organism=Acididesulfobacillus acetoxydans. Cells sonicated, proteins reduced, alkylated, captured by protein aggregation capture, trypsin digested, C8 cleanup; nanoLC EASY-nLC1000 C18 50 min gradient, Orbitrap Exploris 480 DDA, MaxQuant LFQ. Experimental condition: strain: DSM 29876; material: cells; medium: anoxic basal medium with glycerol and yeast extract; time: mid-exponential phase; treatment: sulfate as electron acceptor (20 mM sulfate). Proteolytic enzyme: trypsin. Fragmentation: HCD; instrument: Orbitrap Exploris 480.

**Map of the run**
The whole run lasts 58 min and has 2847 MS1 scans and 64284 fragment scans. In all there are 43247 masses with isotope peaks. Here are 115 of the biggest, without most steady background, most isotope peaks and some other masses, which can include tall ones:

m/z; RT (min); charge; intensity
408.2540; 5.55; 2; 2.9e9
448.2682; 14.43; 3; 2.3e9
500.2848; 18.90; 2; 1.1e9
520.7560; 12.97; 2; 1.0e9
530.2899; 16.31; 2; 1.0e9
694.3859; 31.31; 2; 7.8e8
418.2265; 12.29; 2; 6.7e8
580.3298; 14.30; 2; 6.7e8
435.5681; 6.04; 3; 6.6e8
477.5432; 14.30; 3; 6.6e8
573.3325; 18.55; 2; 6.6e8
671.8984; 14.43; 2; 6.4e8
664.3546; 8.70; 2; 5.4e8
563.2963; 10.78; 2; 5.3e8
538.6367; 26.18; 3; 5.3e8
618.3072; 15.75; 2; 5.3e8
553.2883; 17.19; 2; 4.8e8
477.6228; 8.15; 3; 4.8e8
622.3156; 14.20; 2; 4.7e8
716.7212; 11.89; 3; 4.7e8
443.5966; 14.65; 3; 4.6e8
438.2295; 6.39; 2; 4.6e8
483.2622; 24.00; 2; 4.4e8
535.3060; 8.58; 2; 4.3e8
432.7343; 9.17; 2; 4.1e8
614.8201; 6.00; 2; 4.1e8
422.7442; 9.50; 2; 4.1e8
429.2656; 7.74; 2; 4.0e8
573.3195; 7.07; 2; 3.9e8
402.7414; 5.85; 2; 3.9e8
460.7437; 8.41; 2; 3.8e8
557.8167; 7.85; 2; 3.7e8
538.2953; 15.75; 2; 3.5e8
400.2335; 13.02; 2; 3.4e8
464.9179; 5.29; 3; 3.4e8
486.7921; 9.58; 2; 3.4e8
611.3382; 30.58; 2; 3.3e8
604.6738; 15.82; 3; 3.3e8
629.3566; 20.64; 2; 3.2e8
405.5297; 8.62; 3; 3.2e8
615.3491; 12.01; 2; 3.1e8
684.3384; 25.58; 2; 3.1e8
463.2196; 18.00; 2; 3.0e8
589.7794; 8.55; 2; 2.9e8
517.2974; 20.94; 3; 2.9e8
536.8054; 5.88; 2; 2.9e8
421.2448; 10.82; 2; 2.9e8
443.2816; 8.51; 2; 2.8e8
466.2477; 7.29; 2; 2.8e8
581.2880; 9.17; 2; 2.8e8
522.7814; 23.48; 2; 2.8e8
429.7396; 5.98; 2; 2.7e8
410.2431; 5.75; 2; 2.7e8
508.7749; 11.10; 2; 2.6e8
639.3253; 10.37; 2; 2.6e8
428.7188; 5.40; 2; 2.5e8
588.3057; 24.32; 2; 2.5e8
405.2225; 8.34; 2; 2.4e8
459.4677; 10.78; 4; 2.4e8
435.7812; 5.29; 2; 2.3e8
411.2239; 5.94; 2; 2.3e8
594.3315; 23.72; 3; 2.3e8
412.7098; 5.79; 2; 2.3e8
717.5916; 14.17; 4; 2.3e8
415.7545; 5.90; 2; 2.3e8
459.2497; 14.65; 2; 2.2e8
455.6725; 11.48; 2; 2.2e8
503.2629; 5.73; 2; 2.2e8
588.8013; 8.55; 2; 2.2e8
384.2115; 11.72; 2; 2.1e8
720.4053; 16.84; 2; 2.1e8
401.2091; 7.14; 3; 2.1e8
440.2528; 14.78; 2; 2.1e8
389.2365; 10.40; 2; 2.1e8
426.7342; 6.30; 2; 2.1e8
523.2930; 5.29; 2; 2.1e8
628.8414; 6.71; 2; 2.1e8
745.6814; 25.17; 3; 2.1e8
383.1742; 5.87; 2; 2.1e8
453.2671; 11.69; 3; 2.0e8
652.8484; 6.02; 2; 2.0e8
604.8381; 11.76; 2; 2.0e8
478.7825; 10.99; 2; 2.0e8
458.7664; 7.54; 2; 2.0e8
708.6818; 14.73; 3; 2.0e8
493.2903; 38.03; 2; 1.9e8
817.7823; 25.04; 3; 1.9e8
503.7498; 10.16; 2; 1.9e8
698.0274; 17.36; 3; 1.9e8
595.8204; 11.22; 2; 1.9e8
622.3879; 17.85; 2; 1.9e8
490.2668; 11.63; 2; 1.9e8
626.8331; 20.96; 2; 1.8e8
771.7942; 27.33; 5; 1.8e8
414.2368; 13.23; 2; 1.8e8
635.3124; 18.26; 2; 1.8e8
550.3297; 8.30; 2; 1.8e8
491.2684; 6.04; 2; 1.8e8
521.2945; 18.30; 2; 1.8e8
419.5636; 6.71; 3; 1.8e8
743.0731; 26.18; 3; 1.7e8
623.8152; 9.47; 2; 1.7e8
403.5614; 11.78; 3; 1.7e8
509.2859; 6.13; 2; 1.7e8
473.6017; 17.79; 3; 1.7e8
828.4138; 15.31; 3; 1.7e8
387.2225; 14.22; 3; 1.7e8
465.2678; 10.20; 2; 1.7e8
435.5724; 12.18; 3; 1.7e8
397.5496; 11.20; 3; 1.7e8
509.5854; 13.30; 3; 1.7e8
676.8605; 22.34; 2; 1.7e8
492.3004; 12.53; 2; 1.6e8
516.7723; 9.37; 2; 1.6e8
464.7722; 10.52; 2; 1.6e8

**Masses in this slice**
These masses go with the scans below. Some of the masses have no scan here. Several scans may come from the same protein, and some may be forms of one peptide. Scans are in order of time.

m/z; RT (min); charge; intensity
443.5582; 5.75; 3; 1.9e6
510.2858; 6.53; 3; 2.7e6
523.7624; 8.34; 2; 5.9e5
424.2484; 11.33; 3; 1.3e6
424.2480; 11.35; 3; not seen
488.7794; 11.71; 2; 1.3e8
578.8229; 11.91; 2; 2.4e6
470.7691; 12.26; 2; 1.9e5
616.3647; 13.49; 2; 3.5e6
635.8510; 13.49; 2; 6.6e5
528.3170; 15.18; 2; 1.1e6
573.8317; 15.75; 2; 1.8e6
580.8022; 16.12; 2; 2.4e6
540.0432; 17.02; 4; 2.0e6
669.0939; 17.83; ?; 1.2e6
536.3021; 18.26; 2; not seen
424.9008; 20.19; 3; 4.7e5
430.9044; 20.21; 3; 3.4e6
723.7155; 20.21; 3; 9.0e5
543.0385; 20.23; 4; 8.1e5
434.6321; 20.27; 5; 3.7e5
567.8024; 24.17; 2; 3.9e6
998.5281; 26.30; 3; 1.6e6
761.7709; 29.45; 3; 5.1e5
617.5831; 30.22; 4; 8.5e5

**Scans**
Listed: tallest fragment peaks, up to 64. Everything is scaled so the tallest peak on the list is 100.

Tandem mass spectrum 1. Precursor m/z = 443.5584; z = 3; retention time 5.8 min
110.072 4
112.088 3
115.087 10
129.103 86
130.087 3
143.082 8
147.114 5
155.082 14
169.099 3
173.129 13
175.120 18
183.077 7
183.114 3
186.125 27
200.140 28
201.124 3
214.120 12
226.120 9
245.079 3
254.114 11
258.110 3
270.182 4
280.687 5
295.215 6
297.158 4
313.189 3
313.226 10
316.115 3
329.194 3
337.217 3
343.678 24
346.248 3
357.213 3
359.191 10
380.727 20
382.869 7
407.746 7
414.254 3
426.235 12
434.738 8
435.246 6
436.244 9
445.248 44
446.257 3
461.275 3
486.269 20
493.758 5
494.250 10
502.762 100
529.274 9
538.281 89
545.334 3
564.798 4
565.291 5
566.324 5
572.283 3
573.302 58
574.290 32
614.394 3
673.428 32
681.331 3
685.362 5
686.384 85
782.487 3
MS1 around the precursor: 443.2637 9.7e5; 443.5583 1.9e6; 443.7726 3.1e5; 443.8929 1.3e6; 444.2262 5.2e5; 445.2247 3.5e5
Annotation:
immonium R-NH3: 112.088
a2: 155.082
y1: 175.120
b2: 183.077
internal AAA: 214.120
a3: 226.120
b3: 254.114
internal AAD: 258.110
y4 2+: 280.687
internal ADE: 316.115
y9 3+: 359.191
y6 2+: 380.727
y10 3+: 382.869
y7-H2O 2+: 436.244
y7 2+: 445.248
y8-H2O 2+: 493.758
y8-NH3 2+: 494.250
y8 2+: 502.762
y9-H2O 2+: 529.274
y9 2+: 538.281
y10-H2O 2+: 564.798
y10-NH3 2+: 565.291
Leading candidate: (-17.03)-QAAADEAEKTRR [99%]
Apparently also in the isolation window: AKISPVDR [z=2] - b2 200.140, b3 313.226, y4 486.269, y5 573.302, y6 686.384

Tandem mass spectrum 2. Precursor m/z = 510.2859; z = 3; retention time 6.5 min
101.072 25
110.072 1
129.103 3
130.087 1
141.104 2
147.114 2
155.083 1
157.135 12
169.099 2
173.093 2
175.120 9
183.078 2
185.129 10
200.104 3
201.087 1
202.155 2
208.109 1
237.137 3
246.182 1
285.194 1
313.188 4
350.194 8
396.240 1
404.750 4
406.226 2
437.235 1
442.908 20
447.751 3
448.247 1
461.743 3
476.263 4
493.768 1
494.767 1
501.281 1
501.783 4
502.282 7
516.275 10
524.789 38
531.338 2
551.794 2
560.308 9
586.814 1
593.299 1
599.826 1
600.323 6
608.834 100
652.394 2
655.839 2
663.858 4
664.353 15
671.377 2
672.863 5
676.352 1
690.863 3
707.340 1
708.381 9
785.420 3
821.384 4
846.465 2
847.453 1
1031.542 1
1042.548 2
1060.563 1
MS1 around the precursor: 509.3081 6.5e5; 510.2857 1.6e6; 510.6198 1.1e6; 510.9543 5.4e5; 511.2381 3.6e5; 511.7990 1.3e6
Annotation:
immonium Q: 101.072
immonium H: 110.072
internal PA-CO: 141.104
internal PG: 155.083
a2: 157.135
internal PA: 169.099
y1: 175.120
b2: 185.129
internal AQ: 200.104
a3: 285.194
b3: 313.188
y11 3+: 406.226
y7 2+: 447.751
y8 2+: 476.263
y9-NH3 2+: 516.275
y9 2+: 524.789
y4: 531.338
y10-NH3 2+: 551.794
y10 2+: 560.308
y11-NH3 2+: 600.323
y11 2+: 608.834
y12-H2O 2+: 663.858
y12-NH3 2+: 664.353
y12 2+: 672.863
y13 2+: 708.381
y9-NH3: 1031.542
Leading candidate: LAQPAPGPHEVTRR [99%]

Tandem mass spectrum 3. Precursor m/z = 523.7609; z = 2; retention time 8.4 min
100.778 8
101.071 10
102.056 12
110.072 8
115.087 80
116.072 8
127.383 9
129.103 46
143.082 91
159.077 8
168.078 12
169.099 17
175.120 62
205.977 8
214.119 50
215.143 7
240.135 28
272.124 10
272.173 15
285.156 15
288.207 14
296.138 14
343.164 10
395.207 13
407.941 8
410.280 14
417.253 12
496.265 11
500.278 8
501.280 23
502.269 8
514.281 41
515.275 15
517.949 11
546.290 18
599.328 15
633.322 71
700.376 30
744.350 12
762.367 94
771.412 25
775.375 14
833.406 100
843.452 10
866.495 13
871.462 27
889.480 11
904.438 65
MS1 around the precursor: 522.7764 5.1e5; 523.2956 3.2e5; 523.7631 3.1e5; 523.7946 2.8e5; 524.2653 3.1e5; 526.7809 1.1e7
Annotation:
immonium E: 102.056
a2: 115.087
b2: 143.082
y1: 175.120
b3: 214.119
internal AAE: 272.124
b4: 285.156
y2: 288.207
internal AAAE: 343.164
y3: 417.253
y4: 546.290
y5: 633.322
y6-H2O: 744.350
y6: 762.367
y7: 833.406
y8: 904.438
Leading candidate: AAAAESEELR [99%]

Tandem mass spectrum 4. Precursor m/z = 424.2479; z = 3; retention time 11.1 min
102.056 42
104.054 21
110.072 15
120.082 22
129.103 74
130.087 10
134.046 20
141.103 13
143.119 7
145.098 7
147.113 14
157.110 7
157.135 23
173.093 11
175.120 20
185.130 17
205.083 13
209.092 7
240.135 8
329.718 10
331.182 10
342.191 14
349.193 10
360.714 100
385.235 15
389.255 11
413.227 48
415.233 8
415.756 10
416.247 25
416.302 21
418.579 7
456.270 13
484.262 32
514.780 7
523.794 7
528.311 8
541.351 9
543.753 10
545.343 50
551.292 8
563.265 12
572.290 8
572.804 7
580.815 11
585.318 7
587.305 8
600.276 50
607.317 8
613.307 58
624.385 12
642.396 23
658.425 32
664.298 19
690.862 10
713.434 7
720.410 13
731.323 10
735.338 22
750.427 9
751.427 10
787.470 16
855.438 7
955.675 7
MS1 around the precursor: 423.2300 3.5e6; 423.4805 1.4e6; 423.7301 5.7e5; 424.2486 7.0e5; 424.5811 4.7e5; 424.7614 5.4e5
Annotation:
immonium E: 102.056
y1-H2O: 157.110
y1: 175.120
y5 2+: 329.718
b3: 342.191
y6-H2O 2+: 385.235
b4: 413.227
y3: 416.302
y8-H2O 2+: 456.270
b5: 484.262
y4-NH3: 528.311
y4: 545.343
b6: 613.307
y5: 658.425
y6: 787.470
b8: 855.438
Leading candidate: RANAAEIEKLR [99%]

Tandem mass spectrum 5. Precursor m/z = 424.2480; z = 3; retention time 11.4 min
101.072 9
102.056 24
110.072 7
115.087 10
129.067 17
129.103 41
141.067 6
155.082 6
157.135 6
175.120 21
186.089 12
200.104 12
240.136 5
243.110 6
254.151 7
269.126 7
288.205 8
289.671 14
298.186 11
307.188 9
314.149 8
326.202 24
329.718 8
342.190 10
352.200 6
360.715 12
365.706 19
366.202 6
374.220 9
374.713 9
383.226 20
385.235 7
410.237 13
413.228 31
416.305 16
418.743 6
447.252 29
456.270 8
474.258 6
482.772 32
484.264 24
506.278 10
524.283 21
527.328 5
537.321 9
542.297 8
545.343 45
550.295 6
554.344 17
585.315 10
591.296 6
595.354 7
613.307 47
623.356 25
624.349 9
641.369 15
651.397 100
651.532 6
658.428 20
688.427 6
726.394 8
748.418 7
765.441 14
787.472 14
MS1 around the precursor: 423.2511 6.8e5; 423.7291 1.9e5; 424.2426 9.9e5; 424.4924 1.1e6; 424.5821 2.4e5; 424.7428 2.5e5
Same precursor as scan 4 and at about the same time. Recurring here: that scan's b5, b6, y1, y3, y4, y5, y5 2+ and y6.
Annotation:
immonium E: 102.056
y1: 175.120
y2: 288.205
y5 2+: 329.718
b3: 342.190
y6-H2O 2+: 385.235
b4: 413.228
y3: 416.305
y8-H2O 2+: 456.270
b5: 484.264
y4-H2O: 527.328
y4: 545.343
a6: 585.315
b6: 613.307
y5: 658.428
b7: 726.394
y6: 787.472
Leading candidate: RANAAEIEKLR [99%]

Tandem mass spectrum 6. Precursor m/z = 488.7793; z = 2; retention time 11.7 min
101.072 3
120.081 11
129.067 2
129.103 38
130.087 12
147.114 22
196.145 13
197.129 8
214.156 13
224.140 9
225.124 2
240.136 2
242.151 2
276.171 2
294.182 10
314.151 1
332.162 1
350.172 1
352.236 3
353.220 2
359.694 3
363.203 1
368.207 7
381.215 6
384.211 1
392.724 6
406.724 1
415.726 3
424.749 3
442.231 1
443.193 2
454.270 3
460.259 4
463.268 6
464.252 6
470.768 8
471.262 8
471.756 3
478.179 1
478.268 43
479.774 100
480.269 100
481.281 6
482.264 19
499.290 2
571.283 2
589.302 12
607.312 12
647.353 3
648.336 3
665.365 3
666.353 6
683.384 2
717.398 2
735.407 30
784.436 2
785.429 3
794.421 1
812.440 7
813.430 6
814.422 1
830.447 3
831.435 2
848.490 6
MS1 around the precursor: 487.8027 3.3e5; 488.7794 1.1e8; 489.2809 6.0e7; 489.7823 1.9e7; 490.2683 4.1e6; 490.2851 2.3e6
Annotation:
a1: 101.072
immonium F: 120.081
y1-H2O: 129.103
y1-NH3: 130.087
y1: 147.114
a2: 214.156
b2-H2O: 224.140
b2-NH3: 225.124
b2: 242.151
y2-H2O: 276.171
y2: 294.182
internal PSF-H2O: 314.151
internal PSF: 332.162
b3-H2O: 352.236
b3-NH3: 353.220
y6-NH3 2+: 359.694
y3-H2O: 363.203
y6 2+: 368.207
y3: 381.215
b7-H2O 2+: 406.724
b7 2+: 415.726
y7 2+: 424.749
internal KEPS: 442.231
y4-H2O: 460.259
y4: 478.268
precursor-H2O 2+: 479.774
precursor-NH3 2+: 480.269
b4-H2O: 481.281
b4-NH3: 482.264
b4: 499.290
y5-H2O: 589.302
y5: 607.312
b6-H2O: 665.365
b6-NH3: 666.353
y6-H2O: 717.398
y6: 735.407
b7-H2O: 812.440
b7: 830.447
y7: 848.490
Leading candidate: QLKEPSFK [99%]

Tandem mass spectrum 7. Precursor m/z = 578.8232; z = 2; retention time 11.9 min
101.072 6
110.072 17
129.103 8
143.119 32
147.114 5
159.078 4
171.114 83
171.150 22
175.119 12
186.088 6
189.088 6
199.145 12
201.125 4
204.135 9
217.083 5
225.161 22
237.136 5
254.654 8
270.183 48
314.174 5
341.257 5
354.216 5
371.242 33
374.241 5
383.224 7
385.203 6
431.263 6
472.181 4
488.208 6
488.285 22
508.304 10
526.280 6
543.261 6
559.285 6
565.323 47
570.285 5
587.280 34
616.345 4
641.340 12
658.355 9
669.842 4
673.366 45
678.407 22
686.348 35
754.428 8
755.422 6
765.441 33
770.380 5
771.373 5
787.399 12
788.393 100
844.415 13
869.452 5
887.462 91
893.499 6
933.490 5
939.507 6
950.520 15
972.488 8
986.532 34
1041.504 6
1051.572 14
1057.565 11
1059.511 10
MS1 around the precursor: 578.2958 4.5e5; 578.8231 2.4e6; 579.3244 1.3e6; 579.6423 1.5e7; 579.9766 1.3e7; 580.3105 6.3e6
Annotation:
immonium Q: 101.072
y1-H2O: 129.103
a2: 143.119
y1: 147.114
b2: 171.114
internal VV-CO: 171.150
internal GQ: 186.088
internal VV: 199.145
y2: 204.135
b3: 270.183
internal VVD: 314.174
y4: 374.241
y5: 431.263
y6: 488.285
y7: 616.345
y8: 673.366
y9-H2O: 770.380
y9-NH3: 771.373
y9: 788.393
y10-H2O: 869.452
y10: 887.462
y11: 986.532
y12: 1057.565
Leading candidate: VAVVDGQGGGIGK [99%]
Apparently also in the isolation window: DRDTVVTGQSLGHPVR [z=3] - y1 175.119, y3 371.242, y4 508.304, y5 565.323, b5 587.280, y6 678.407, b6 686.348, y7 765.441, b7 787.399, b8 844.415, y8 893.499, y9 950.520, y10 1051.572, b10 1059.511

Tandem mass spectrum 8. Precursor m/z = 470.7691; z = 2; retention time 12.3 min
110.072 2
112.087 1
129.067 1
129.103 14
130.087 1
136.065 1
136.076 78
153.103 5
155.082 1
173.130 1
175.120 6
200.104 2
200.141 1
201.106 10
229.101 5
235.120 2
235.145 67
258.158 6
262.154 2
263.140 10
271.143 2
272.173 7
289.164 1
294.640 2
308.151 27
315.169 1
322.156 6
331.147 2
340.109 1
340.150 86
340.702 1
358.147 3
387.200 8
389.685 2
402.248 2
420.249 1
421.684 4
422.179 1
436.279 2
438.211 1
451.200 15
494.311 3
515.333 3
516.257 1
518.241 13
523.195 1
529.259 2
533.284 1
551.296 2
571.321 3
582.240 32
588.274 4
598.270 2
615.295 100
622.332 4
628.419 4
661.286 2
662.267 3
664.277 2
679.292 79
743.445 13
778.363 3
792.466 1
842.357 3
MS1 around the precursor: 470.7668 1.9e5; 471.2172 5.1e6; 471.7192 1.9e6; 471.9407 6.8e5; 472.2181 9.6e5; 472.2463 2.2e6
Annotation:
immonium R-NH3: 112.087
b2: 129.067
y1: 175.120
b3: 200.104
b4: 271.143
y2: 272.173
y3: 387.200
y5: 571.321
Leading candidate: AGAAVAIDPR [90%]
Apparently also in the isolation window: VYPMEM(+15.99)R [z=2] - b2 263.140, y2 322.156, y3 451.200, y4 582.240, y5 679.292, y6 842.357

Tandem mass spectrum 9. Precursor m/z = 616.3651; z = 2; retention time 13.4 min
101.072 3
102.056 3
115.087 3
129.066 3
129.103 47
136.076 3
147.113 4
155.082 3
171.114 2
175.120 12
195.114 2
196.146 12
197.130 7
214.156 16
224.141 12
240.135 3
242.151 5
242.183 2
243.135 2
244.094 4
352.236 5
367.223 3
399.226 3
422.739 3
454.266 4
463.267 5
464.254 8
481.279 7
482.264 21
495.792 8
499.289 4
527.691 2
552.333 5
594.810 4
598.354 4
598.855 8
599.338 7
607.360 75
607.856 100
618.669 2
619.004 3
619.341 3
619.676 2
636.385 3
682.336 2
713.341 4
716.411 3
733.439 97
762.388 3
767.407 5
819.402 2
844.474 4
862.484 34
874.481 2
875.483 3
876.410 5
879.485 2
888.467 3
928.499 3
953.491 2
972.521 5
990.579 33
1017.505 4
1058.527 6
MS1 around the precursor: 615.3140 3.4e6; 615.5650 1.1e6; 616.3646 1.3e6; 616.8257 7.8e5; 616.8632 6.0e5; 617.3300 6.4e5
Compared with scan 6, this peptide measures about 255.17 Da heavier. The peaks in common include that scan's b2 and b4. Moved by the same mass, divided by the ion's charge: that scan's y3 to 636.385 (y5 here), y4 to 733.439 (y6 here), y5 to 862.484 (y7 here), y6 to 990.579 (y8 here), y6 2+ to 495.792 (y8 2+ here).
Annotation:
a1: 101.072
immonium E: 102.056
y1: 175.120
a2: 214.156
b2-H2O: 224.141
b2: 242.151
b3-H2O: 352.236
y6 2+: 367.223
y7-H2O 2+: 422.739
b4-H2O: 481.279
b4-NH3: 482.264
y8 2+: 495.792
b4: 499.289
y9 2+: 552.333
precursor-H2O 2+: 607.360
precursor-NH3 2+: 607.856
y5: 636.385
y6-NH3: 716.411
y6: 733.439
y7-H2O: 844.474
y7: 862.484
y8: 990.579
Leading candidate: QLKEPSFKVR [99%]

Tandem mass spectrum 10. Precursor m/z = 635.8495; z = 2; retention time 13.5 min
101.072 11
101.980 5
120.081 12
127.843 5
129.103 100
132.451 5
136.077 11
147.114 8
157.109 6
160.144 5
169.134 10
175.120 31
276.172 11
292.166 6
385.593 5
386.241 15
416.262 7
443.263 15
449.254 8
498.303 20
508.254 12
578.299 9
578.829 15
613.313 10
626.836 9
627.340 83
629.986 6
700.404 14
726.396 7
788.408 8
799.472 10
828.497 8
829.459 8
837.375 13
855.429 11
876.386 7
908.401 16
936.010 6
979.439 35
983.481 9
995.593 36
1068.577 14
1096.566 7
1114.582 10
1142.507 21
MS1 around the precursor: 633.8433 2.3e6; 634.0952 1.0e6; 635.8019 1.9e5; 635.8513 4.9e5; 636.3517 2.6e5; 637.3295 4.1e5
Annotation:
immonium Q: 101.072
y1-H2O: 157.109
y1: 175.120
y3: 416.262
b6: 613.313
precursor-H2O 2+: 626.836
precursor-NH3 2+: 627.340
b7: 726.396
b8: 855.429
b9: 983.481
a10: 1068.577
b10: 1096.566
y10: 1114.582
Leading candidate: RANAAEIEQLR [99%]

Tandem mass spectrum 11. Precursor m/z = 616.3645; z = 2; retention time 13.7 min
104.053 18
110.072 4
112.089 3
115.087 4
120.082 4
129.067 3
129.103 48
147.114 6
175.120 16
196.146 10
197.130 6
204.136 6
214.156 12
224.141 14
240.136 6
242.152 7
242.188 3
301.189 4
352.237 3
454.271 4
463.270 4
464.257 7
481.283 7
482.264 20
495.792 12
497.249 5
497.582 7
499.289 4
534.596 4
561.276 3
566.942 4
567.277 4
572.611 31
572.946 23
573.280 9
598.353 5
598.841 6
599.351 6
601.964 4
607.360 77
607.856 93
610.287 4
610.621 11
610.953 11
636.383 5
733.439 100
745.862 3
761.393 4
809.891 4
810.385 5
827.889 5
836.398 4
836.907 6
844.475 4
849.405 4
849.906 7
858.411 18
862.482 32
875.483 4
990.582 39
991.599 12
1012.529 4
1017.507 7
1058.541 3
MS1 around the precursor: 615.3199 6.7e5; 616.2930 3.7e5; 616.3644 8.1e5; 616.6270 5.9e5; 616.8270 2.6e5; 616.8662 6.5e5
The same precursor as scan 9 and at about the same time. Recurring here: scan 9's b2, b4, y1, y5, y6, y7, y8 and y8 2+.
Annotation:
immonium R-NH3: 112.089
immonium F: 120.082
y1: 175.120
a2: 214.156
b2-H2O: 224.141
b2: 242.152
internal LK: 242.188
b3-H2O: 352.237
b4-H2O: 481.283
b4-NH3: 482.264
y8 2+: 495.792
b4: 499.289
precursor-H2O 2+: 607.360
precursor-NH3 2+: 607.856
y5: 636.383
y6: 733.439
y7-H2O: 844.475
y7: 862.482
y8: 990.582
Leading candidate: QLKEPSFKVR [99%]

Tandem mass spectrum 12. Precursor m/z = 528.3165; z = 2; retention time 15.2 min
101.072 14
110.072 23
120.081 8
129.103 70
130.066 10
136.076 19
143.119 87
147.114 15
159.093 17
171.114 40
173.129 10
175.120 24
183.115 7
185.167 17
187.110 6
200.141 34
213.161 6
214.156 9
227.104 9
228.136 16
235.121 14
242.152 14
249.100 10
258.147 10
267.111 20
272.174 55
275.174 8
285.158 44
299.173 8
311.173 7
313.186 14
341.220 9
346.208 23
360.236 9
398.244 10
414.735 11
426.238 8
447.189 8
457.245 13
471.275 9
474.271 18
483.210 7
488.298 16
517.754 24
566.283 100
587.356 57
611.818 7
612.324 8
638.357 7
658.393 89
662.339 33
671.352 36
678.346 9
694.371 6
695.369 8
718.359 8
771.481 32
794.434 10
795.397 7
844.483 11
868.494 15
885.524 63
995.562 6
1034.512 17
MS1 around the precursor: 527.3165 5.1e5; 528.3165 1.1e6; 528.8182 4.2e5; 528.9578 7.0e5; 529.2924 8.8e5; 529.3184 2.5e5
Annotation:
immonium Q: 101.072
y1-H2O: 129.103
a2: 143.119
y1: 147.114
b2: 171.114
y2-NH3: 258.147
y2: 275.174
b3: 285.158
internal NLA: 299.173
y3: 346.208
b4: 398.244
y4-NH3: 457.245
y4: 474.271
y5: 587.356
y6: 658.393
y7: 771.481
y8-NH3: 868.494
y8: 885.524
Leading candidate: AVNLALQAQK [99%]

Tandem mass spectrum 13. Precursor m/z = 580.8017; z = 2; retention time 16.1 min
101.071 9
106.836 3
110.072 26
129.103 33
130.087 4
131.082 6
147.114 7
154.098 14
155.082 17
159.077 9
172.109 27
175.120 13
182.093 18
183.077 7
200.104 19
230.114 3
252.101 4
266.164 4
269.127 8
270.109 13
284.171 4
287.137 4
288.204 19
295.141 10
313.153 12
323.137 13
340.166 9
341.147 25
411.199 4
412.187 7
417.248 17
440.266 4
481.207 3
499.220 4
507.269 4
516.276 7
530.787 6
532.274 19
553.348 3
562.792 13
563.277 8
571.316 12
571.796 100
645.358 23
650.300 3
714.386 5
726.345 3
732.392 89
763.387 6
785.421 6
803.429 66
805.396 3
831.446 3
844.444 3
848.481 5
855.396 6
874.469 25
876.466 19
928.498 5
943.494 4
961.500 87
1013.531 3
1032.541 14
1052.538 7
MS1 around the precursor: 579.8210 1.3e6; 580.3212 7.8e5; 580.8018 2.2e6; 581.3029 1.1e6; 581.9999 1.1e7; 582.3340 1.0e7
Annotation:
a1: 101.071
internal AS-CO: 131.082
internal AS: 159.077
a2: 172.109
y1: 175.120
b2-H2O: 182.093
b2-NH3: 183.077
b2: 200.104
internal ASA: 230.114
b3-H2O: 269.127
b3-NH3: 270.109
b3: 287.137
y2: 288.204
b4-H2O: 340.166
b4-NH3: 341.147
b5-H2O: 411.199
b5-NH3: 412.187
y3: 417.248
b6-NH3: 499.220
y4: 532.274
precursor-H2O 2+: 571.796
y5: 645.358
y6-H2O: 714.386
b8-H2O: 726.345
y6: 732.392
y7-H2O: 785.421
y7: 803.429
b9-H2O: 855.396
y8: 874.469
y9-H2O: 943.494
y9: 961.500
y10: 1032.541
Leading candidate: QASAASLDEIR [99%]

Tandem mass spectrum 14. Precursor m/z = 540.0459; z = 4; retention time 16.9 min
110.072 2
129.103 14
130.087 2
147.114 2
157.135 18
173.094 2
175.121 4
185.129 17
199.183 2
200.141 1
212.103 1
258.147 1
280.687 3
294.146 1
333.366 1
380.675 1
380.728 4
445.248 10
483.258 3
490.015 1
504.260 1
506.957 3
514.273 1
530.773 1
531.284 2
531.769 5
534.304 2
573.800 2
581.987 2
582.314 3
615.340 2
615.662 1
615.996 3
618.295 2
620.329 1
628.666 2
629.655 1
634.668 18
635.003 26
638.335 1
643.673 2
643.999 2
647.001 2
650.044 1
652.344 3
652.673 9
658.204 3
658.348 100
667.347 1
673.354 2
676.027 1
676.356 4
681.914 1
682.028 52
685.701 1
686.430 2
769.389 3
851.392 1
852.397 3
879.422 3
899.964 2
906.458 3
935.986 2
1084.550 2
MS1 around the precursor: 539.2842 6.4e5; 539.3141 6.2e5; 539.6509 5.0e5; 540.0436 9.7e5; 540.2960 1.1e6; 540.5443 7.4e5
Against scan 1, this peptide measures about 828.50 Da heavier. Recurring here: that scan's y1, y4 2+, y6 2+ and y7 2+.
Annotation:
a2: 157.135
y1: 175.121
b2: 185.129
internal EK: 258.147
y4 2+: 280.687
y6 2+: 380.728
y7 2+: 445.248
y10 2+: 573.800
y16 3+: 615.662
y17 3+: 634.668
y17 3+ isotope: 635.003
y18 3+: 658.348
y12 2+: 673.354
y19 3+: 682.028
Leading candidate: LAAGTEIRQAAADEAEKTRR [99%]

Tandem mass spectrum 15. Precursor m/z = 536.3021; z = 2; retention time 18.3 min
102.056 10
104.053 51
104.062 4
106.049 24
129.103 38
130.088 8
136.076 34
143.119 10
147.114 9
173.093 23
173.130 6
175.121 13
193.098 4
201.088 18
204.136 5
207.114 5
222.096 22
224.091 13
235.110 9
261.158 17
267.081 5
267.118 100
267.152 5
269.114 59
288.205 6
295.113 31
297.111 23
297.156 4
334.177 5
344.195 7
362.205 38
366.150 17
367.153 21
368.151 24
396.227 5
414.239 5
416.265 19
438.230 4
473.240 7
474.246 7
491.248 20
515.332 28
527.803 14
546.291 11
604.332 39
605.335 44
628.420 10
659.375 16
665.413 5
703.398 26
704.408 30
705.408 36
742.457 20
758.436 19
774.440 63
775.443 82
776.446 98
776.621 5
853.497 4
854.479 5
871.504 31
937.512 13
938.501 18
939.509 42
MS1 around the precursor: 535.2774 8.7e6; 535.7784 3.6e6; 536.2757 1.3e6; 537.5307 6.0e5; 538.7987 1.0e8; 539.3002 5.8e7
Annotation:
immonium E: 102.056
a2: 173.093
y1: 175.121
b2: 201.088
y2: 288.205
y3: 416.265
y4: 515.332
y5: 628.420
y6: 742.457
y7-H2O: 853.497
y7-NH3: 854.479
y7: 871.504
Leading candidate: AEENLVQIR [90%]
Apparently also in the isolation window: MYAVIETGGK [z=2] - y1 147.114, y2 204.136, y3 261.158, b2 295.113, y4 362.205, b3 366.150, y5 491.248, y6 604.332, y7 703.398, y8 774.440

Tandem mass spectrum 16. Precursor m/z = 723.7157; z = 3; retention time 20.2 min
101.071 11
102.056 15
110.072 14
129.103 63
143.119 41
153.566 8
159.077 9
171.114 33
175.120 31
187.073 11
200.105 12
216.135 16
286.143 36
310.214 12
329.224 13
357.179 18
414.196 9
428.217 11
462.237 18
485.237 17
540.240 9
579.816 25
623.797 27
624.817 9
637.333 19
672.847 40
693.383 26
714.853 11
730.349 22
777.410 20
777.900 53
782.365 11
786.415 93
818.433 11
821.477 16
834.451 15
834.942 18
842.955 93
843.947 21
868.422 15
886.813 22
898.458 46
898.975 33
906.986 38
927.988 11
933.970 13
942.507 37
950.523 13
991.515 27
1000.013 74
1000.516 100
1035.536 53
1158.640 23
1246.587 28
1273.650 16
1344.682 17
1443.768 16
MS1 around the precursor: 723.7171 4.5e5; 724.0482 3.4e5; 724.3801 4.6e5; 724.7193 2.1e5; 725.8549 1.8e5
Annotation:
immonium Q: 101.071
immonium E: 102.056
immonium H: 110.072
a2: 143.119
internal AD-CO: 159.077
b2: 171.114
y1: 175.120
internal AD: 187.073
internal AQ: 200.105
b3: 286.143
b4: 357.179
internal DAQI: 428.217
internal EKGF: 462.237
b5: 485.237
y9 2+: 579.816
y10 2+: 637.333
y11 2+: 672.847
y5: 693.383
y13-H2O 2+: 777.410
y13-NH3 2+: 777.900
y13 2+: 786.415
y6: 821.477
y14-NH3 2+: 834.451
y14 2+: 842.955
y15-NH3 2+: 898.458
y15 2+: 906.986
b17 2+: 933.970
y16 2+: 942.507
y7: 950.523
y17-NH3 2+: 991.515
y17 2+: 1000.013
y17 2+ isotope: 1000.516
y18 2+: 1035.536
y9: 1158.640
y10: 1273.650
y11: 1344.682
y12: 1443.768
Leading candidate: VADAQIQVADAHEKGFWKR [99%]

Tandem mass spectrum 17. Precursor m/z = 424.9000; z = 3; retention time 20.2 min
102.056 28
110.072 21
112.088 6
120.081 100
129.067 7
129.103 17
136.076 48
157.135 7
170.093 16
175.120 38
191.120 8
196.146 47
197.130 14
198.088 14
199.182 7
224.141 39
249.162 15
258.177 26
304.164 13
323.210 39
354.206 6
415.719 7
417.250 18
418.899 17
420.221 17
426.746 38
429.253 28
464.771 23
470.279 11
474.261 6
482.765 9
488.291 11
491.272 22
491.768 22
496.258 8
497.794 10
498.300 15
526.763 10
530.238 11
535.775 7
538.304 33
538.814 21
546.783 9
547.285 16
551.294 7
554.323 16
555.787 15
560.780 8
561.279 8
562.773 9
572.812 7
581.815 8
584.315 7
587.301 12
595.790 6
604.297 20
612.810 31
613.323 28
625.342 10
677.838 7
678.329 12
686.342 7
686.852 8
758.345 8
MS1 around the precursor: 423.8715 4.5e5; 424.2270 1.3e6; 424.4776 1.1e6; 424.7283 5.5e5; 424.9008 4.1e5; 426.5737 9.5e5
Annotation:
immonium R-NH3: 112.088
immonium F: 120.081
a2: 170.093
y1: 175.120
b2: 198.088
y4 2+: 258.177
precursor-H2O 3+: 418.899
y8 2+: 429.253
y9 2+: 464.771
b6: 530.238
y10 2+: 538.304
y11 2+: 572.812
b8: 758.345
Leading candidate: QS(-18.01)FAGGLDAIRR [90%]

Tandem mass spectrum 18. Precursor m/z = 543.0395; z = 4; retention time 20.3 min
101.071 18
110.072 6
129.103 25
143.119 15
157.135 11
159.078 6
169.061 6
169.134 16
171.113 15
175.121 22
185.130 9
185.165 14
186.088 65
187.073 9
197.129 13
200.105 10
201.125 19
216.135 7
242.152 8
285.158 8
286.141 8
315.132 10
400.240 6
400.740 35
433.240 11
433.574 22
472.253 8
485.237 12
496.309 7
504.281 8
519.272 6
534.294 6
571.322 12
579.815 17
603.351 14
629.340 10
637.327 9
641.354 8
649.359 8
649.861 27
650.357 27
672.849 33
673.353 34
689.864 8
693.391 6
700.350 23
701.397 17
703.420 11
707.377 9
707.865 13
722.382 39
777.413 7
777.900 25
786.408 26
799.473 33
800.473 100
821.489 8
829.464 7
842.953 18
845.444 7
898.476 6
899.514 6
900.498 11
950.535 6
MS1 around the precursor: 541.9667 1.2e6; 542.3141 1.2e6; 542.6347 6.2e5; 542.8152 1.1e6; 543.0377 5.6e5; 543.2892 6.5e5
Same neutral mass as scan 16, at another charge and at about the same time. Shared peaks include that scan's y5, y6, y7, y9 2+, y10 2+, y11 2+, y13 2+ and y14 2+.
Annotation:
immonium Q: 101.071
immonium H: 110.072
a2: 143.119
b2: 171.113
y1: 175.121
b3: 286.141
internal DAQ: 315.132
b5: 485.237
internal KGFW: 519.272
y9 2+: 579.815
y10 2+: 637.327
y11 2+: 672.849
y11 2+ isotope: 673.353
y5: 693.391
y12 2+: 722.382
y13-H2O 2+: 777.413
y13-NH3 2+: 777.900
y13 2+: 786.408
y6: 821.489
y14 2+: 842.953
y15-NH3 2+: 898.476
y7: 950.535
Leading candidate: VADAQIQVADAHEKGFWKR [99%]
Apparently also in the isolation window: ANVPVVTLDR [z=2] - b2 186.088, b3 285.158, y4 504.281, y5 603.351, y7 799.473

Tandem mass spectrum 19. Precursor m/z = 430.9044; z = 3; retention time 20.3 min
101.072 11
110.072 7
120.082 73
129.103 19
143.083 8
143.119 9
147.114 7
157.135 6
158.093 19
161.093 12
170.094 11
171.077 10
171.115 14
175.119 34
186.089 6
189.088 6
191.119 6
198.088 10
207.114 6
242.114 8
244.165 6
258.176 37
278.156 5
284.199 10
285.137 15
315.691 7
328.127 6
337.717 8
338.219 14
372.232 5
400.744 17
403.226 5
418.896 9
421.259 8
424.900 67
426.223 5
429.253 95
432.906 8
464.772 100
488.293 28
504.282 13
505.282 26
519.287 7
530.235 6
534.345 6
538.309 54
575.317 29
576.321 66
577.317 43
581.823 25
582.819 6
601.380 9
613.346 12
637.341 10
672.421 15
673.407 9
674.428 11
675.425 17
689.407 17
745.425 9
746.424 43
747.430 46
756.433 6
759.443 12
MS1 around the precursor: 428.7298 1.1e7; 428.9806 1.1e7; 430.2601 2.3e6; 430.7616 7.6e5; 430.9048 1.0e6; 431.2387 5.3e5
Against scan 17, the neutral mass is about 18.01 Da heavier. The peaks in common include scan 17's y1, y4 2+, y8 2+, y9 2+ and y10 2+. Shifted by that mass, divided by the ion's charge: that scan's y11 2+ to 581.823.
Annotation:
a1: 101.072
immonium F: 120.082
internal GL-CO: 143.119
y1-NH3: 158.093
internal GL: 171.115
y1: 175.119
internal AGG: 186.089
b2-H2O: 198.088
y4 2+: 258.176
y5 2+: 315.691
y6 2+: 372.232
y7 2+: 400.744
precursor-H2O 3+: 424.900
y8 2+: 429.253
y9 2+: 464.772
b6-H2O: 530.235
y10 2+: 538.309
y11 2+: 581.823
y5-NH3: 613.346
Leading candidate: QSFAGGLDAIRR [99%]

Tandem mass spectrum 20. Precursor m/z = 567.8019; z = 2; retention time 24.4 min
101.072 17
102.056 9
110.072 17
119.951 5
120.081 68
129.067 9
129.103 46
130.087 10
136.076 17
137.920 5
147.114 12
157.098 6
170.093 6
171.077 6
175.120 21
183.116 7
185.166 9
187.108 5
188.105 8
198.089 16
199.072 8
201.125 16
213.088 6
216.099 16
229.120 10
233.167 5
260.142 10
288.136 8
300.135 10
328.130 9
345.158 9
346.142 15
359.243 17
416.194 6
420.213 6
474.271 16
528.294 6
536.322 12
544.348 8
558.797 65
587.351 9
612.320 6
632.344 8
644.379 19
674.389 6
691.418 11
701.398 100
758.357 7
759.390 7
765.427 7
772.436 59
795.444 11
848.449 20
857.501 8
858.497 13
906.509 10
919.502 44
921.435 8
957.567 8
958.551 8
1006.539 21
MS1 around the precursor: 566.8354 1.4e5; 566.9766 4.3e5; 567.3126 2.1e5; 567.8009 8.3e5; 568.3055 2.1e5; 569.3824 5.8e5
Annotation:
a1: 101.072
immonium F: 120.081
internal AG: 129.067
y1: 175.120
a2: 188.105
b2-H2O: 198.089
b2-NH3: 199.072
internal LD-CO: 201.125
b2: 216.099
internal LD: 229.120
b3-H2O: 345.158
b3-NH3: 346.142
y3: 359.243
b4-H2O: 416.194
y4: 474.271
precursor-H2O 2+: 558.797
y5: 587.351
y6: 644.379
y7: 701.398
b8-H2O: 758.357
y8: 772.436
y9: 919.502
y10: 1006.539
Leading candidate: QSFAGGLDAIR [99%]

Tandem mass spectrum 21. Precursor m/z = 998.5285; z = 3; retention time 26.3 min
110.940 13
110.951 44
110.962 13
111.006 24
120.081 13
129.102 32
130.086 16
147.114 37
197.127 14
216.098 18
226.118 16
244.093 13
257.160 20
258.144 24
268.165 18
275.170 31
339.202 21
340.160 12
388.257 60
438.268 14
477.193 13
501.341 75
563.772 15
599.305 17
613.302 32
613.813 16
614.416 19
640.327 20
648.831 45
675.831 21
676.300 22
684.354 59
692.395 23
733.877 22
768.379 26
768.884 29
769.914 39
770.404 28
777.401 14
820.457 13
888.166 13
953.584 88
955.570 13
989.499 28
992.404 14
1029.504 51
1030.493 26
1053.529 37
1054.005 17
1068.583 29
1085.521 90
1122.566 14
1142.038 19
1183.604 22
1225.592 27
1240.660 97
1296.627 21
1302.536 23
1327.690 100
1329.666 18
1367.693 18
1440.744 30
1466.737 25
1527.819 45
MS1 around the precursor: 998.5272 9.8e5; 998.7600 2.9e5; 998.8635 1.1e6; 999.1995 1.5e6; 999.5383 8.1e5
Annotation:
y1-H2O: 129.102
y1-NH3: 130.086
y1: 147.114
internal PV: 197.127
internal SQ: 216.098
internal PQ: 226.118
b3-H2O: 244.093
y2-H2O: 257.160
y2-NH3: 258.144
internal PVA: 268.165
y2: 275.170
internal PVAA: 339.202
internal PNQ: 340.160
y3: 388.257
b5: 477.193
y4: 501.341
b11 2+: 563.772
b12 2+: 613.302
y5: 614.416
b13-NH3 2+: 640.327
b13 2+: 648.831
b14-NH3 2+: 675.831
b7: 676.300
b14 2+: 684.354
b15 2+: 733.877
b16-NH3 2+: 768.884
b16 2+: 777.401
y8: 953.584
b10: 1029.504
y11: 1240.660
y12: 1327.690
b14: 1367.693
y13: 1440.744
b15: 1466.737
y14: 1527.819
Leading candidate: SSSQSAQKPQPVAAVSLSGDDPNQILLQK [99%]

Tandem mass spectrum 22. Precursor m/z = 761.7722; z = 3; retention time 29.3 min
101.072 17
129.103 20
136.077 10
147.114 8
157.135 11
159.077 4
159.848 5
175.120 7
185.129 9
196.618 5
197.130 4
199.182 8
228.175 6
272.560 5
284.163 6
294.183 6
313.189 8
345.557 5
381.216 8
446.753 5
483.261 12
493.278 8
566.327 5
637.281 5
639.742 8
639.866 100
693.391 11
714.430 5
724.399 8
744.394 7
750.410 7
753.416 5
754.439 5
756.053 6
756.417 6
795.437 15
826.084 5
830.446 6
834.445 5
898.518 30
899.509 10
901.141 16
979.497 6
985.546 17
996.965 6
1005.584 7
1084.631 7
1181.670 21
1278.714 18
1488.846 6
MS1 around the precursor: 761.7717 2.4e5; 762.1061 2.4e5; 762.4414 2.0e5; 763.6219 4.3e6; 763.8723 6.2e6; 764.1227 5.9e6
Annotation:
immonium Q: 101.072
a2: 157.135
internal SA: 159.077
y1: 175.120
b2: 185.129
internal PV: 197.130
internal PVS: 284.163
internal PPV: 294.183
b3: 313.189
internal PPVS: 381.216
internal PSAVQ: 483.261
y10 2+: 493.278
b6: 566.327
y13 2+: 639.866
y7: 714.430
b8: 724.399
b9: 795.437
y9: 898.518
y10: 985.546
b11: 1005.584
y11: 1084.631
y12: 1181.670
y13: 1278.714
y15: 1488.846
Leading candidate: ALQPGVSAAPLPPVSPSAVQAAVR [99%]

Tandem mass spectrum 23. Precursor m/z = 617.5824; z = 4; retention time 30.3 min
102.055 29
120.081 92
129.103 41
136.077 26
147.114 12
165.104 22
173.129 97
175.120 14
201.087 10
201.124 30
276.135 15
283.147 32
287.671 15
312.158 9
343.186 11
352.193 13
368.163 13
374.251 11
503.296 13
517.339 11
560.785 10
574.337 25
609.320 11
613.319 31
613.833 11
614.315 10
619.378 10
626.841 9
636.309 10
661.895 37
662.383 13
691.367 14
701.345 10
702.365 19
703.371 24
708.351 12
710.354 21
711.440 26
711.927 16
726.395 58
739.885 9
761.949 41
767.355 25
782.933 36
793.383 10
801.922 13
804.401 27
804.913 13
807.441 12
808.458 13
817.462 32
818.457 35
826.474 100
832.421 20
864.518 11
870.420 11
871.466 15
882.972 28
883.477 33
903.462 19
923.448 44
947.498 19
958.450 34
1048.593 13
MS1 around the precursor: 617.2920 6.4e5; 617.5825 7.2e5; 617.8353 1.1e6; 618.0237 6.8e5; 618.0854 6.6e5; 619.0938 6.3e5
Annotation:
immonium E: 102.055
y1: 175.120
y5 2+: 287.671
y6-H2O 2+: 343.186
y6 2+: 352.193
y3: 374.251
y4: 503.296
y5: 574.337
precursor-NH3 4+: 613.319
b11 2+: 626.841
y6: 703.371
b7: 726.395
b14 2+: 782.933
b15 2+: 818.457
y7: 832.421
y15 2+: 871.466
b16 2+: 882.972
b16 2+ isotope: 883.477
y8: 903.462
b17 2+: 947.498
Leading candidate: RANAAEIEQLRQAIAEEAEKAR [90%]
Apparently also in the isolation window: FYGVMEGQFR [z=2] - b3 368.163, y5 636.309, y6 767.355, y8 923.448

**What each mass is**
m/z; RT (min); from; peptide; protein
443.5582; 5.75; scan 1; (-17.03)-QAAADEAEKTRR; Small acid-soluble spore protein, alpha/beta-type, conserved site (A0A8S0W237)
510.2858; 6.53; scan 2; LAQPAPGPHEVTRR; Small acid-soluble spore protein, alpha/beta-type, conserved site (A0A8S0W237)
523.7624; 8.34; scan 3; AAAAESEELR; Small acid-soluble spore protein, alpha/beta-type, conserved site (A0A8S0W237)
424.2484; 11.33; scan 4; RANAAEIEKLR; Small acid-soluble spore protein, alpha/beta-type, conserved site (A0A8S0W237)
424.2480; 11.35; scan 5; RANAAEIEKLR; Small acid-soluble spore protein, alpha/beta-type, conserved site (A0A8S0W237)
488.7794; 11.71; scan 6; QLKEPSFK; rpsZ
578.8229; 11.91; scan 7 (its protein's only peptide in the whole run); VAVVDGQGGGIGK; DUF3842 family protein (A0A8S0Y364) (rests on one peptide)
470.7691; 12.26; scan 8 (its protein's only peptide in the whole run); AGAAVAIDPR; Penicillin binding protein transpeptidase domain (A0A8S0VY89) (rests on one peptide)
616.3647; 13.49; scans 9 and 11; QLKEPSFKVR; rpsZ
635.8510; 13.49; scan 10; RANAAEIEQLR; Small acid-soluble spore protein, alpha/beta-type, conserved site (A0A8S0W237)
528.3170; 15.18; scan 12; AVNLALQAQK; ABC-type sugar transport system, periplasmic component (A0A8S0W1Q1)
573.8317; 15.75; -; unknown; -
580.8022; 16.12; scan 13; QASAASLDEIR; Small acid-soluble spore protein, alpha/beta-type, conserved site (A0A8S0W237)
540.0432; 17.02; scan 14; LAAGTEIRQAAADEAEKTRR; Small acid-soluble spore protein, alpha/beta-type, conserved site (A0A8S0W237)
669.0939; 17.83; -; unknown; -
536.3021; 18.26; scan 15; AEENLVQIR; Small acid-soluble spore protein, alpha/beta-type, conserved site (A0A8S0W237)
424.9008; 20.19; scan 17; QS(-18.01)FAGGLDAIRR; Small acid-soluble spore protein, alpha/beta-type, conserved site (A0A8S0W237)
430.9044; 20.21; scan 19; QSFAGGLDAIRR; Small acid-soluble spore protein, alpha/beta-type, conserved site (A0A8S0W237)
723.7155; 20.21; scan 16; VADAQIQVADAHEKGFWKR; Small acid-soluble spore protein, alpha/beta-type, conserved site (A0A8S0W237)
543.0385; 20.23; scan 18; VADAQIQVADAHEKGFWKR; Small acid-soluble spore protein, alpha/beta-type, conserved site (A0A8S0W237)
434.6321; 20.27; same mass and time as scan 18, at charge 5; VADAQIQVADAHEKGFWKR; Small acid-soluble spore protein, alpha/beta-type, conserved site (A0A8S0W237)
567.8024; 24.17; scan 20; QSFAGGLDAIR; Small acid-soluble spore protein, alpha/beta-type, conserved site (A0A8S0W237)
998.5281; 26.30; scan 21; SSSQSAQKPQPVAAVSLSGDDPNQILLQK; ABC-type sugar transport system, periplasmic component (A0A8S0W1Q1)
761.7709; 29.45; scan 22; ALQPGVSAAPLPPVSPSAVQAAVR; Small acid-soluble spore protein, alpha/beta-type, conserved site (A0A8S0W237)
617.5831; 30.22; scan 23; RANAAEIEQLRQAIAEEAEKAR; Small acid-soluble spore protein, alpha/beta-type, conserved site (A0A8S0W237)

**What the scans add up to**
- Scans 1, 2, 3, 4, 5, 10, 13, 14, 15, 16, 17, 18, 19, 20, 22 and 23: 13 peptides of Small acid-soluble spore protein, alpha/beta-type, conserved site (DEACI_0550, A0A8S0W237). These scans cover residues 338-375, 408-416, 446-475, 487-519, 542-563 and 642-660 of its 663 residues.
- Scans 6, 9 and 11: 2 peptides of Small ribosomal subunit protein uS14 (rpsZ, A0A8S0WLR8). These scans cover residues 10-19 of its 61 residues.
- Scans 12 and 21: 2 peptides of ABC-type sugar transport system, periplasmic component (DEACI_0325, A0A8S0W1Q1). These scans cover residues 34-62 and 342-351 of its 489 residues.